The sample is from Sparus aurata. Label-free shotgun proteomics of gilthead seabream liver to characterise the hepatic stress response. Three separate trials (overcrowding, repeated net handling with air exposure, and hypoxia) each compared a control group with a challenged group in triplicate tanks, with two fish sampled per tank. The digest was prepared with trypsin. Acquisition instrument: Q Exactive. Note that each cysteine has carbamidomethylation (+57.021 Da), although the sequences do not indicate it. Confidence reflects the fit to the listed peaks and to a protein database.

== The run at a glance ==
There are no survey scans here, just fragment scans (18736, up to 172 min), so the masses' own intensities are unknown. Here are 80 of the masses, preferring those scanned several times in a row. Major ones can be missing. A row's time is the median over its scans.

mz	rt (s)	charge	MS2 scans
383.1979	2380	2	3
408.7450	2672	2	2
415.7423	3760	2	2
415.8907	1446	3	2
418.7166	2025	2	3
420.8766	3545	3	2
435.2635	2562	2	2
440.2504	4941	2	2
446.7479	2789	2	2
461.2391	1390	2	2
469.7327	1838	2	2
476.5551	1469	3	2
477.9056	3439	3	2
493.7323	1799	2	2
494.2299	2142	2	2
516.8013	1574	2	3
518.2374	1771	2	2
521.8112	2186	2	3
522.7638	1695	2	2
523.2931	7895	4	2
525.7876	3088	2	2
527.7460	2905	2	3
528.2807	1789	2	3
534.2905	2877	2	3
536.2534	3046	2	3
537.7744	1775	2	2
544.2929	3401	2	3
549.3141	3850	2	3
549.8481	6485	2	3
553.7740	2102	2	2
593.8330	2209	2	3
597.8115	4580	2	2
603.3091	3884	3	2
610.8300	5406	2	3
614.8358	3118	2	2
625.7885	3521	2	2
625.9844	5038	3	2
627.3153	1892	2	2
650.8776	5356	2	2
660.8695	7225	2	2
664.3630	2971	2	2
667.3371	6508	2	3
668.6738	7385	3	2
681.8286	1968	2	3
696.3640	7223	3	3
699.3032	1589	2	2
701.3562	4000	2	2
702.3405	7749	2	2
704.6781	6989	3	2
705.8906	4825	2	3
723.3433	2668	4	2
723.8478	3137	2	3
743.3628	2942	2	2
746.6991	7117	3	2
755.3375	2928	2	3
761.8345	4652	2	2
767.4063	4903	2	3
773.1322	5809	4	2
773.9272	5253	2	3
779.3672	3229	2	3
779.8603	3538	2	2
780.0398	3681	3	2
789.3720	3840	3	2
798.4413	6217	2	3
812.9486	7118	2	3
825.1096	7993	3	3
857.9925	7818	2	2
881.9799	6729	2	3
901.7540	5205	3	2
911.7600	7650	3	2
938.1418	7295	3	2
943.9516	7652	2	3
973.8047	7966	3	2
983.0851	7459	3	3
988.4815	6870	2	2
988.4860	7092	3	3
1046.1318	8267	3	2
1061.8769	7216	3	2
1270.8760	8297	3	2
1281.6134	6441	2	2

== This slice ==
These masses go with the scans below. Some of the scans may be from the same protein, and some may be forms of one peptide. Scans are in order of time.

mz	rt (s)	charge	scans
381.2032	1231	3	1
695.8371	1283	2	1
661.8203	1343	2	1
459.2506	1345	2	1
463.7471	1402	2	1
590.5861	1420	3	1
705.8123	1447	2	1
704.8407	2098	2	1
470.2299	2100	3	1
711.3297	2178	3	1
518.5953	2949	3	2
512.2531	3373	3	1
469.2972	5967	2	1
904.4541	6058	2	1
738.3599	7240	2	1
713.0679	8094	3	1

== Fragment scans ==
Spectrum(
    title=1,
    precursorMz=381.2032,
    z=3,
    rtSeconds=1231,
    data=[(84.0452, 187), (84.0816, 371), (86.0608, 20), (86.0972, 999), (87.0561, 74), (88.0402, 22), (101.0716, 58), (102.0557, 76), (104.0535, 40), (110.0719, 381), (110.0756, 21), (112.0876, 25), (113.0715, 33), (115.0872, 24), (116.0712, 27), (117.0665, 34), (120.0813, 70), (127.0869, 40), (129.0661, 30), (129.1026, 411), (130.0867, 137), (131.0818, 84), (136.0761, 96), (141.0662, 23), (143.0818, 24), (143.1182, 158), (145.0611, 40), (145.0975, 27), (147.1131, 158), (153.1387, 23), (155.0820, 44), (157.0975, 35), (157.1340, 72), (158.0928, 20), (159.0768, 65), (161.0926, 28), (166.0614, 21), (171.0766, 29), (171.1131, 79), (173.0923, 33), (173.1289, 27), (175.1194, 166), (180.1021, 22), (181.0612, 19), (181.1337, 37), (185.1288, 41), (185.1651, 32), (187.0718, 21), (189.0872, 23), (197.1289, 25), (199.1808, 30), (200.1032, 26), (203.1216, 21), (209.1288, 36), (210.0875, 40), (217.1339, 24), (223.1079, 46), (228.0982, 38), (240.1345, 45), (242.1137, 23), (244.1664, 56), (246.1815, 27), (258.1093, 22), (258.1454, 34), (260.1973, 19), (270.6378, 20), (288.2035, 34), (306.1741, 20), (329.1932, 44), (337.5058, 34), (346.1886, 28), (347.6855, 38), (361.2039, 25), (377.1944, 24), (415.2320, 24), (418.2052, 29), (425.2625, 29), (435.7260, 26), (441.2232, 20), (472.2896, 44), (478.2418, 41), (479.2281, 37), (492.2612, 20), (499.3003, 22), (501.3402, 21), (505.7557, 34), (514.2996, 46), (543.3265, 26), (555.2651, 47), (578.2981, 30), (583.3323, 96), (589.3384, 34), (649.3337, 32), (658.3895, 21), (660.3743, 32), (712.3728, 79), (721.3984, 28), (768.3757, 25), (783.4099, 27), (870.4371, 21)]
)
Assigned peaks: 175.1194 -> y1, 288.2035 -> y2, 425.2625 -> y3, 583.3323 -> y5, 712.3728 -> y6, 783.4099 -> y7, 870.4371 -> y8, 435.7260 -> y8++, 171.1131 -> b2, 158.0928 -> y1-NH3, 347.6855 -> y6-H2O++, 505.7557 -> y10-H2O++, 143.1182 -> a2, 244.1664 -> a3, 258.1093 -> int AEG, 84.0452 -> immonium E-H2O, 86.0972 -> immonium L/I, 102.0557 -> immonium E, 110.0719 -> immonium H, 112.0876 -> immonium R-NH3
Proposed sequence: LGTSAEGTHLR
Estimated probability: 0.99
From: Rab3 GTPase-activating protein catalytic subunit (RAB3GAP1, A0A671VNB4)

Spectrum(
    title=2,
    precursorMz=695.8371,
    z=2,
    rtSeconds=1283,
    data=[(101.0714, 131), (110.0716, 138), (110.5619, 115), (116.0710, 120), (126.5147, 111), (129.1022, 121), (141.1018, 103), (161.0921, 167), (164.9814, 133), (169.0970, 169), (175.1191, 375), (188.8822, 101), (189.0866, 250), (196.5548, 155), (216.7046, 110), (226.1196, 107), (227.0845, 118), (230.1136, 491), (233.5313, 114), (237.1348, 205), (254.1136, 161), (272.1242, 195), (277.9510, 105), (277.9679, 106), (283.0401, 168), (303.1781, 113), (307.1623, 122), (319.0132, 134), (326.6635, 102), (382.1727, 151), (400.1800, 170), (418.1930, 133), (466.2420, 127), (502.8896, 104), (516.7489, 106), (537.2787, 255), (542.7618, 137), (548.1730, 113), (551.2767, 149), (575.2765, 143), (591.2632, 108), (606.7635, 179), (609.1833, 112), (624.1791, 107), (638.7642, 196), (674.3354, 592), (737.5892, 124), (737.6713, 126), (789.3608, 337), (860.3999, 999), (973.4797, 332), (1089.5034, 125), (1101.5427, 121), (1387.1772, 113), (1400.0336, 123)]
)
Assigned peaks: 175.1191 -> y1, 303.1781 -> y2, 466.2420 -> y3, 537.2787 -> y4, 674.3354 -> y5, 789.3608 -> y6, 860.3999 -> y7, 973.4797 -> y8, 1101.5427 -> y9, 551.2767 -> y9++, 189.0866 -> b2, 418.1930 -> b4, 542.7618 -> y9-NH3++, 272.1242 -> b3-H2O, 400.1800 -> b4-H2O, 161.0921 -> a2, 230.1136 -> int TQ, 101.0714 -> immonium Q, 110.0716 -> immonium H
Proposed sequence: STTQIADHAYQR
Estimated probability: 0.99
From: Exocyst complex component Sec8 (EXOC4, A0A671Z1S1)

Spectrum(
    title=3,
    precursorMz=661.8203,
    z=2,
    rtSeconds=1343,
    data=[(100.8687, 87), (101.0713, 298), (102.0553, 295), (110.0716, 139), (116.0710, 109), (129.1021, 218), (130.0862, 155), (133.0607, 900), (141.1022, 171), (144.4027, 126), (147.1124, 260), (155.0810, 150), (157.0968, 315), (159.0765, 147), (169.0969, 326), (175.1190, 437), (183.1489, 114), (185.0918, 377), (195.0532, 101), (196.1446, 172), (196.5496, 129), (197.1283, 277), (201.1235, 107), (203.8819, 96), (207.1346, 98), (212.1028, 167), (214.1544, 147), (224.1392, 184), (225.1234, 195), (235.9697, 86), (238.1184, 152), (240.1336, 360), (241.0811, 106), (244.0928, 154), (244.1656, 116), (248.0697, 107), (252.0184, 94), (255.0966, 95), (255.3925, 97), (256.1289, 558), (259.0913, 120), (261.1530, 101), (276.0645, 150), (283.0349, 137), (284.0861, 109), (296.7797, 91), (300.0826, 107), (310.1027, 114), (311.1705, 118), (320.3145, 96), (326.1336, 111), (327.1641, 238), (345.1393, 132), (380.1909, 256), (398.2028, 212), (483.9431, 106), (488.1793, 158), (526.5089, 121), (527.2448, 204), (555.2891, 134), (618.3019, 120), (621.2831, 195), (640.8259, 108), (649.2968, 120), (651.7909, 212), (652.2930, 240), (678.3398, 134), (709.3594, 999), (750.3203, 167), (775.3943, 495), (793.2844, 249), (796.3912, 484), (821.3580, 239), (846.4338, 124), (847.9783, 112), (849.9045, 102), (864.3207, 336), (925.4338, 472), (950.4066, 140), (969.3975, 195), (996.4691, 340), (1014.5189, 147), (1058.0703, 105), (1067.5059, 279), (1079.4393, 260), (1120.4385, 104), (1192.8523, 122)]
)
Assigned peaks: 175.1190 -> y1, 555.2891 -> y5, 709.3594 -> y7, 796.3912 -> y8, 925.4338 -> y9, 996.4691 -> y10, 1067.5059 -> y11, 618.3019 -> y13++, 185.0918 -> b2, 256.1289 -> b3, 327.1641 -> b4, 398.2028 -> b5, 527.2448 -> b6, 238.1184 -> b3-H2O, 380.1909 -> b5-H2O, 157.0968 -> a2, 240.1336 -> int PAA, 311.1705 -> int PAAA, 102.0553 -> immonium E
Proposed sequence: SPAAAESPGPPGER
Estimated probability: 0.99
From: Signal-induced proliferation-associated 1 like 1 (SIPA1L1, A0A671WHR5)
Another precursor seems to contribute: QLEEAEEESTR/2 at m/z 660.80, with 621.2831 -> y5, 750.3203 -> y6, 821.3580 -> y7, 950.4066 -> y8, 1079.4393 -> y9

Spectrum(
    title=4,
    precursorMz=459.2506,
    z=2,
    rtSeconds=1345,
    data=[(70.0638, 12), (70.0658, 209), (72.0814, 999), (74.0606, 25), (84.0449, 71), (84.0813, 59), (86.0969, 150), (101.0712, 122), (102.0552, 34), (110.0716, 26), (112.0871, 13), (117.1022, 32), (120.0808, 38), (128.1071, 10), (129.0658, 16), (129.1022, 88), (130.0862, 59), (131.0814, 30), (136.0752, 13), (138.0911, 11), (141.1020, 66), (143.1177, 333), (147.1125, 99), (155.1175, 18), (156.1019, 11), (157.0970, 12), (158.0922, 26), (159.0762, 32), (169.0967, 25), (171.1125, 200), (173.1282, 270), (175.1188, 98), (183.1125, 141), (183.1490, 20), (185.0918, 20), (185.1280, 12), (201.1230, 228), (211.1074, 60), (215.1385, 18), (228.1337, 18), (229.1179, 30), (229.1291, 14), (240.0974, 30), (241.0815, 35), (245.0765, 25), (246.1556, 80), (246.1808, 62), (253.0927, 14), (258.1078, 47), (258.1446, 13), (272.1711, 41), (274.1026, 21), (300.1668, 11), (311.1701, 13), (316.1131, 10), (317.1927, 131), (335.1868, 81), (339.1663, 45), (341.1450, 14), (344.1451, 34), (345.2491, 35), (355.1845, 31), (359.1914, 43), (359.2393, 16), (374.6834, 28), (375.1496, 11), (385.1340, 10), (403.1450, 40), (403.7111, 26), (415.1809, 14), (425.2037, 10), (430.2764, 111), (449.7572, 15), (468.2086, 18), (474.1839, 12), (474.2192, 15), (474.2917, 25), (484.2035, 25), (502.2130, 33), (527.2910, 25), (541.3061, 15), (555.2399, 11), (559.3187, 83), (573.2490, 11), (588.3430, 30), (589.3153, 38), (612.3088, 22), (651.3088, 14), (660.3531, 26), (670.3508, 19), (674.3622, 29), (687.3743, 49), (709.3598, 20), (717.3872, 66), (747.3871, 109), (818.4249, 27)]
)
Assigned peaks: 147.1125 -> y1, 246.1808 -> y2, 345.2491 -> y3, 474.2917 -> y4, 589.3153 -> y5, 660.3531 -> y6, 747.3871 -> y7, 818.4249 -> y8, 171.1125 -> b2, 258.1446 -> b3, 573.2490 -> b6, 129.1022 -> y1-H2O, 130.0862 -> y1-NH3, 311.1701 -> b4-H2O, 555.2399 -> b6-H2O, 143.1177 -> a2, 274.1026 -> int SAD, 316.1131 -> int ADE, 344.1451 -> int DEV, 403.1450 -> int SADE, 415.1809 -> int ADEV, 72.0814 -> immonium V, 84.0449 -> immonium E-H2O, 84.0813 -> immonium K-NH3, 102.0552 -> immonium E
Proposed sequence: VASADEVVK
Estimated probability: 0.99
From: Triokinase/FMN cyclase (TKFC, A0A671VJH6)

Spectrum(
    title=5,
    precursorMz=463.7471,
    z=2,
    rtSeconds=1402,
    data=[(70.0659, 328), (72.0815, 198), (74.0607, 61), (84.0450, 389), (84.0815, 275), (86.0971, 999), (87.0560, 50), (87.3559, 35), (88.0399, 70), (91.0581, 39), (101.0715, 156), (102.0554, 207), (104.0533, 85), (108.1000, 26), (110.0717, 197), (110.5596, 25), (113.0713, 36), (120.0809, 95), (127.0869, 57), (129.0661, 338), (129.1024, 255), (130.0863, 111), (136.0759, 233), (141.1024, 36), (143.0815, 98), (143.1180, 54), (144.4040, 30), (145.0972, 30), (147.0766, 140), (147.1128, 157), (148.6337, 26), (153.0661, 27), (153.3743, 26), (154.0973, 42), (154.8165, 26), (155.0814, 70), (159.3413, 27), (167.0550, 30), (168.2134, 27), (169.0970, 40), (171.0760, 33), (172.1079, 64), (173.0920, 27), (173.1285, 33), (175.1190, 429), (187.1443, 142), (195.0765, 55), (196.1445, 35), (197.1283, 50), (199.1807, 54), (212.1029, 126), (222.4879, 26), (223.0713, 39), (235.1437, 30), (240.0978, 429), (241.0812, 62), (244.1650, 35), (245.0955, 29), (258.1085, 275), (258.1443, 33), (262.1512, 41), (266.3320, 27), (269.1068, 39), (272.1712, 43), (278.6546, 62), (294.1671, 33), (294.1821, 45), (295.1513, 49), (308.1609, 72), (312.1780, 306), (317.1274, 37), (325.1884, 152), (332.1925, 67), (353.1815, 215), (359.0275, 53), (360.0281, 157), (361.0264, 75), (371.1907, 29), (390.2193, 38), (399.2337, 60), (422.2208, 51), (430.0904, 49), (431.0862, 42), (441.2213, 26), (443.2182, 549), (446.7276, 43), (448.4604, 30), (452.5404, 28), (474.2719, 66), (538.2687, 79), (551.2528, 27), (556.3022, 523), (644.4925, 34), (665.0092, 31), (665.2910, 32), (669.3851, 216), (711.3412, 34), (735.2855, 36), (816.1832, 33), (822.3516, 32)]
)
Assigned peaks: 175.1190 -> y1, 312.1780 -> y2, 443.2182 -> y3, 556.3022 -> y4, 278.6546 -> y4++, 669.3851 -> y5, 258.1085 -> b2, 371.1907 -> b3, 294.1671 -> y2-H2O, 295.1513 -> y2-NH3, 240.0978 -> b2-H2O, 241.0812 -> b2-NH3, 353.1815 -> b3-H2O, 102.0554 -> a1, 269.1068 -> int MH, 84.0450 -> immonium E-H2O, 86.0971 -> immonium L/I, 101.0715 -> immonium Q, 104.0533 -> immonium M, 110.0717 -> immonium H
Proposed sequence: EQILMHR
Estimated probability: 0.95
From: Cytosolic non-specific dipeptidase (CNDP2, A0A671W6L7)

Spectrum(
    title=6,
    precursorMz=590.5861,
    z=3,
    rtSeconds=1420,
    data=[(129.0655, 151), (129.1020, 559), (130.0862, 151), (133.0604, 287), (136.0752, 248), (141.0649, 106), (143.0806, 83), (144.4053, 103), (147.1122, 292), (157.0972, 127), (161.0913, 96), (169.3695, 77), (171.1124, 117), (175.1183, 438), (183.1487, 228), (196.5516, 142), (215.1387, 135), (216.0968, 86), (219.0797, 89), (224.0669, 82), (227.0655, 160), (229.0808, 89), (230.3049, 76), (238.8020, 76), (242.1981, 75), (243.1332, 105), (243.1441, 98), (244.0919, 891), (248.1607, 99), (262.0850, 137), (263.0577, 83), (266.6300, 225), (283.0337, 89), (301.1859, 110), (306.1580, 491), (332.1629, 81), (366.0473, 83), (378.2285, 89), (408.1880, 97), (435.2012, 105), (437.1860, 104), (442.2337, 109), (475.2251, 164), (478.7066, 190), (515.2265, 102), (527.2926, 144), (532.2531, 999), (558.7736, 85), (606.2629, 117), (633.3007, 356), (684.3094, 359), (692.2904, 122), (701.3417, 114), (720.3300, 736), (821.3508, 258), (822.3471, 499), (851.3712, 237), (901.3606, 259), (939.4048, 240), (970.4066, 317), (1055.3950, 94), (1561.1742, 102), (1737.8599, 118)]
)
Assigned peaks: 175.1183 -> y1, 306.1580 -> y2, 435.2012 -> y3, 532.2531 -> y4, 266.6300 -> y4++, 633.3007 -> y5, 720.3300 -> y6, 851.3712 -> y7, 243.1441 -> b2, 515.2265 -> y4-NH3, 901.3606 -> b9-H2O
Proposed sequence: KNDSDNSGTMSTPEMR
Estimated probability: 0.99
From: calpain-2 (LOC115583005, A0A671UTC0)

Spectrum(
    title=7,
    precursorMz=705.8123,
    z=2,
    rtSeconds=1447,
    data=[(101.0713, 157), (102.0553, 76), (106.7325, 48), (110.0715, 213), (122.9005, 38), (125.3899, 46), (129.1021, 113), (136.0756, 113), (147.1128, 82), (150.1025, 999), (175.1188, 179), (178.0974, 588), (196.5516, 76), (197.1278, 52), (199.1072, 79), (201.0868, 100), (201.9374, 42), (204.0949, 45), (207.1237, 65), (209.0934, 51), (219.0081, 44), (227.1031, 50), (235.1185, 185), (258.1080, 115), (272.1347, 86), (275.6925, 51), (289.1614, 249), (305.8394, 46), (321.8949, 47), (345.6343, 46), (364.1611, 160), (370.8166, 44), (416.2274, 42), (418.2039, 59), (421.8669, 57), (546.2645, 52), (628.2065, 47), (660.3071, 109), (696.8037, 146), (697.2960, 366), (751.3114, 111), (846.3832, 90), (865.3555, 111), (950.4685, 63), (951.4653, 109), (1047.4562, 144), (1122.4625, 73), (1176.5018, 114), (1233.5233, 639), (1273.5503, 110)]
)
Assigned peaks: 175.1188 -> y1, 289.1614 -> y2, 418.2039 -> y3, 846.3832 -> b8, 1122.4625 -> b10, 272.1347 -> y2-NH3, 696.8037 -> prec-H2O++, 697.2960 -> prec-NH3++, 102.0553 -> immonium E
Proposed sequence: IDSSLTNDM(ox)ENR
Estimated probability: 0.45
From: Chromosome 16 open reading frame 87 (C16orf87, A0A671U9B6), if the peptide is right

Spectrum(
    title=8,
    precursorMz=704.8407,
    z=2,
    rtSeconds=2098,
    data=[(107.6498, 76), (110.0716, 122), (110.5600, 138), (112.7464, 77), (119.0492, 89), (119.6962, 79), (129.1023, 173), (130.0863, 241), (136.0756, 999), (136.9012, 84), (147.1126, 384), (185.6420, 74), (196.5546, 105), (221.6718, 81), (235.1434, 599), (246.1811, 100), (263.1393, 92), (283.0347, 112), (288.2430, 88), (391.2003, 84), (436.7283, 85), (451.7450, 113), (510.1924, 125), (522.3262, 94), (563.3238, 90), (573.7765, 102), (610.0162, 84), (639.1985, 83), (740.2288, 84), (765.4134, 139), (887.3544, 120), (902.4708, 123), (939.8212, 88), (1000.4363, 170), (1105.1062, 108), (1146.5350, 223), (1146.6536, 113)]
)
Assigned peaks: 147.1126 -> y1, 246.1811 -> y2, 522.3262 -> y4, 765.4134 -> y6, 902.4708 -> y7, 451.7450 -> y7++, 1146.5350 -> y9, 573.7765 -> y9++, 263.1393 -> b2, 887.3544 -> b7, 1000.4363 -> b8, 129.1023 -> y1-H2O, 130.0863 -> y1-NH3, 235.1434 -> a2, 510.1924 -> int DEHQ, 110.0716 -> immonium H, 136.0756 -> immonium Y
Proposed sequence: YVDEHQDLYVK
Estimated probability: 0.99
From: Cytosolic non-specific dipeptidase (CNDP2, A0A671W6L7)

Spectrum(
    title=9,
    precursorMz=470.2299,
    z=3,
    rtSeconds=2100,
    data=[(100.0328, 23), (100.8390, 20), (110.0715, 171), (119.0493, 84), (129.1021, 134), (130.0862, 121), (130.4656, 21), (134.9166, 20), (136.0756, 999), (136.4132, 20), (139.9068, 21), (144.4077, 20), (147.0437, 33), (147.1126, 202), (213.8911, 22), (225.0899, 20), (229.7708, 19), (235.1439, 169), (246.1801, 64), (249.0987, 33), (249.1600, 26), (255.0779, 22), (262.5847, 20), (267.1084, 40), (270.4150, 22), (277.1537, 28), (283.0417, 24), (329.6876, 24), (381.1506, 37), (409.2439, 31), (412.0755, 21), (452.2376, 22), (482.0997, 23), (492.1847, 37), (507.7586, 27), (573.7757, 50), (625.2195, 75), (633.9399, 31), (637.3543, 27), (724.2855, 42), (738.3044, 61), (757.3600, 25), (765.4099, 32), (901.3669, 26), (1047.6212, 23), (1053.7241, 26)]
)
Same neutral mass as scan 8, in a different charge state and at about the same time. Shared peaks include scan 8's y1, y2, y6 and y9++.
Assigned peaks: 147.1126 -> y1, 246.1801 -> y2, 409.2439 -> y3, 637.3543 -> y5, 765.4099 -> y6, 573.7757 -> y9++, 129.1021 -> y1-H2O, 130.0862 -> y1-NH3, 235.1439 -> a2, 249.0987 -> int EH-H2O, 249.1600 -> int LY-CO, 267.1084 -> int EH, 277.1537 -> int LY, 381.1506 -> int HQD, 110.0715 -> immonium H, 136.0756 -> immonium Y
Proposed sequence: YVDEHQDLYVK
Estimated probability: 0.99
From: Cytosolic non-specific dipeptidase (CNDP2, A0A671W6L7)

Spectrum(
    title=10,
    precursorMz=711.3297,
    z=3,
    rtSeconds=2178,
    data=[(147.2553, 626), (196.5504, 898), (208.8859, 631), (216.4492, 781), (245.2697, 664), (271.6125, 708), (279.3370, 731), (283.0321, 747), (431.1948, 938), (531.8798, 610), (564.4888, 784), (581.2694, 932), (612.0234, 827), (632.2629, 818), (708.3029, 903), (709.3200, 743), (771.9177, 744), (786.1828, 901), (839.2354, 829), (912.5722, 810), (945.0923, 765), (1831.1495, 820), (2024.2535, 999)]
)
Assigned peaks: 708.3029 -> y6, 581.2694 -> b5, 709.3200 -> b6
Proposed sequence: HTDNLQTSVSNQVETDDTK
Estimated probability: 0.60
From: Neurobeachin (LRBA, A0A671UAJ2), if the peptide is right

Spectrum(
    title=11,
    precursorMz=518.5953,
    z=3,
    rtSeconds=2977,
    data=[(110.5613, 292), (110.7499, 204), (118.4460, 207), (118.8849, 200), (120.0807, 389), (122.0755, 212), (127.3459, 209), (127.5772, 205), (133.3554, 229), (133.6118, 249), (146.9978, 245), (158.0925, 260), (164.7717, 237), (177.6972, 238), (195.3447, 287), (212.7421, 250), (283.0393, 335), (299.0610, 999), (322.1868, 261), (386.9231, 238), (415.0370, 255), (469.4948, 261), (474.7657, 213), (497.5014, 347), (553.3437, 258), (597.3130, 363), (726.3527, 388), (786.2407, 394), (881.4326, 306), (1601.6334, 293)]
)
Assigned peaks: 322.1868 -> y2, 597.3130 -> y4, 726.3527 -> y5, 158.0925 -> y1-NH3, 881.4326 -> y7-NH3, 120.0807 -> immonium F
Proposed sequence: KAEAGAGAATEFQFR
Estimated probability: 0.60
From: Ribosomal protein S10 (RPS10, A0A671YT25), if the peptide is right

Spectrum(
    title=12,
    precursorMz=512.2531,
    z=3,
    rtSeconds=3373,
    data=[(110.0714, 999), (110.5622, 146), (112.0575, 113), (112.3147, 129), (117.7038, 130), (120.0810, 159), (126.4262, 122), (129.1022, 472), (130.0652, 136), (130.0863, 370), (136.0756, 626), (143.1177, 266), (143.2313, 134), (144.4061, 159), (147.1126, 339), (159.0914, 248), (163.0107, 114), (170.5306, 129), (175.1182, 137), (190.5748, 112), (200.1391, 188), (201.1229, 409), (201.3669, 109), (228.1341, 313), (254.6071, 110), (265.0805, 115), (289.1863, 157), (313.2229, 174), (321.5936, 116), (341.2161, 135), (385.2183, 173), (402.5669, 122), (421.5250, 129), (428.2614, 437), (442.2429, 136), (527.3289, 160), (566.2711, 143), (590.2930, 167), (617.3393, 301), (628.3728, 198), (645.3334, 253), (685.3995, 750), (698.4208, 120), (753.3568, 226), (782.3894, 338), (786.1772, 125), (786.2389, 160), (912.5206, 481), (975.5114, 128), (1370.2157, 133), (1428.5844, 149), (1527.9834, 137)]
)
Assigned peaks: 147.1126 -> y1, 289.1863 -> y3, 590.2930 -> y5, 753.3568 -> y6, 385.2183 -> b3, 645.3334 -> b5, 782.3894 -> b6, 566.2711 -> b8++, 129.1022 -> y1-H2O, 130.0863 -> y1-NH3, 200.1391 -> y2-H2O, 201.1229 -> a2, 617.3393 -> a5, 110.0714 -> immonium H, 136.0756 -> immonium Y, 159.0914 -> immonium W
Proposed sequence: DIRPYHYWDAAK
Estimated probability: 0.99
From: Aspartate aminotransferase (GOT1, A0A671WT87)

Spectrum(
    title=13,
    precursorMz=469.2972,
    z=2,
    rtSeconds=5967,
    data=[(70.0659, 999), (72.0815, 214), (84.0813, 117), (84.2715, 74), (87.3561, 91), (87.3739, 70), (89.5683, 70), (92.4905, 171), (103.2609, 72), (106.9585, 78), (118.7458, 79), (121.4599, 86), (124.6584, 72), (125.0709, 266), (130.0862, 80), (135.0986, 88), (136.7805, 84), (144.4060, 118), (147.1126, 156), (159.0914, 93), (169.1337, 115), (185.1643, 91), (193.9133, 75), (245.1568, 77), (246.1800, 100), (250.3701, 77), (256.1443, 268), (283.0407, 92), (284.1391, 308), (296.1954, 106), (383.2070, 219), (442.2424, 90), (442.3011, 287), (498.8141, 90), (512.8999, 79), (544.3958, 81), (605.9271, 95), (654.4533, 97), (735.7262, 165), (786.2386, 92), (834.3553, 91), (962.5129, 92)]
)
Assigned peaks: 147.1126 -> y1, 246.1800 -> y2, 442.3011 -> y4, 654.4533 -> y6, 284.1391 -> b2, 383.2070 -> b3, 130.0862 -> y1-NH3, 256.1443 -> a2, 296.1954 -> int PVV, 70.0659 -> immonium P, 72.0815 -> immonium V, 84.0813 -> immonium K-NH3, 159.0914 -> immonium W
Proposed sequence: PWVLPVVK
Estimated probability: 0.98
From: Aspartate aminotransferase (GOT1, A0A671WT87)

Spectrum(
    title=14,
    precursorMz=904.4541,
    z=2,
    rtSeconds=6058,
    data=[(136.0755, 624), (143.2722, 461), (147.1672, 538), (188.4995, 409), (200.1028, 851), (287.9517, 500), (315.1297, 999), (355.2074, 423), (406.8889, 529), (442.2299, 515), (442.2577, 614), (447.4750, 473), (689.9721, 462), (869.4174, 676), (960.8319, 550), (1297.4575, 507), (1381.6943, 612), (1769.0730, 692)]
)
Assigned peaks: 869.4174 -> y7, 200.1028 -> b2, 315.1297 -> b3, 136.0755 -> immonium Y
Proposed sequence: AQDLGIQNVNMYLSNK
Estimated probability: 0.60
From: Phosphorylase b kinase regulatory subunit (phka1a, A0A671VG59), if the peptide is right

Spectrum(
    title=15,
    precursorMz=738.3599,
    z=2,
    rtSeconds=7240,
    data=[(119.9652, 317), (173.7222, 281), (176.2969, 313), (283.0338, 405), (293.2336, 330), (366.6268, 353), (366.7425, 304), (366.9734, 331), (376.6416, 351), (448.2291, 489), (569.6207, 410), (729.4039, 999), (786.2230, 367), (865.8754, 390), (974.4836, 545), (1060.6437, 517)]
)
Assigned peaks: 448.2291 -> y3, 729.4039 -> y6, 974.4836 -> y8
Proposed sequence: GMEALNMPAISWR
Estimated probability: 0.90
From: Catenin alpha-1 (ctnna1, A0A671TZE5)

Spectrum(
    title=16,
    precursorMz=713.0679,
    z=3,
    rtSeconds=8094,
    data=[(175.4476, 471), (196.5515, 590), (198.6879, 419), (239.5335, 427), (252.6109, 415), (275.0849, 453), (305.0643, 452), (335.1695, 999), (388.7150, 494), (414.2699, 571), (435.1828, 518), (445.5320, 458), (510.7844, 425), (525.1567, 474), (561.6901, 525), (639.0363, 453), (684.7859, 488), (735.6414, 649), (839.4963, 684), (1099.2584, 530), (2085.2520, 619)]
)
Assigned peaks: 414.2699 -> y4, 839.4963 -> y8, 435.1828 -> b4
Proposed sequence: ESAFVIPGPTLVSPVQTPIGK
Estimated probability: 0.60
From: Deaminated glutathione amidase (NIT1, A0A671VH45), if the peptide is right

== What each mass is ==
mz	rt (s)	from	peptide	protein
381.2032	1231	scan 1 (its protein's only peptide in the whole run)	LGTSAEGTHLR	RAB3GAP1 (rests on one peptide)
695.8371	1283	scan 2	STTQIADHAYQR	EXOC4
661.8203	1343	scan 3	SPAAAESPGPPGER	SIPA1L1
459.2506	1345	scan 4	VASADEVVK	TKFC
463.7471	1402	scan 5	EQILMHR	CNDP2
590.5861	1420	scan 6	KNDSDNSGTMSTPEMR	calpain-2 (A0A671UTC0)
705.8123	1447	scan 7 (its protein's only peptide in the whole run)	IDSSLTNDM(ox)ENR (only a guess)	C16orf87, if the peptide is right (rests on one peptide)
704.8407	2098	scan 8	YVDEHQDLYVK	CNDP2
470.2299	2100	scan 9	YVDEHQDLYVK	CNDP2
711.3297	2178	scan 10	HTDNLQTSVSNQVETDDTK (uncertain)	LRBA, if the peptide is right
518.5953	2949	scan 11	KAEAGAGAATEFQFR (uncertain)	RPS10, if the peptide is right
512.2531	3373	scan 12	DIRPYHYWDAAK	GOT1
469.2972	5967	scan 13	PWVLPVVK	GOT1
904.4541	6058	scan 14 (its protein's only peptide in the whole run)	AQDLGIQNVNMYLSNK (uncertain)	phka1a, if the peptide is right (rests on one peptide)
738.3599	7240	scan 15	GMEALNMPAISWR	ctnna1
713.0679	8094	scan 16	ESAFVIPGPTLVSPVQTPIGK (uncertain)	NIT1, if the peptide is right

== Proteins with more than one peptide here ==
- Scans 5, 8 and 9: 2 peptides of Cytosolic non-specific dipeptidase (CNDP2, A0A671W6L7). These scans cover residues 10-20 and 302-308 of its 474 residues.
- Scans 12 and 13: 2 peptides of Aspartate aminotransferase (GOT1, A0A671WT87). These scans cover residues 49-56 and 156-167 of its 414 residues.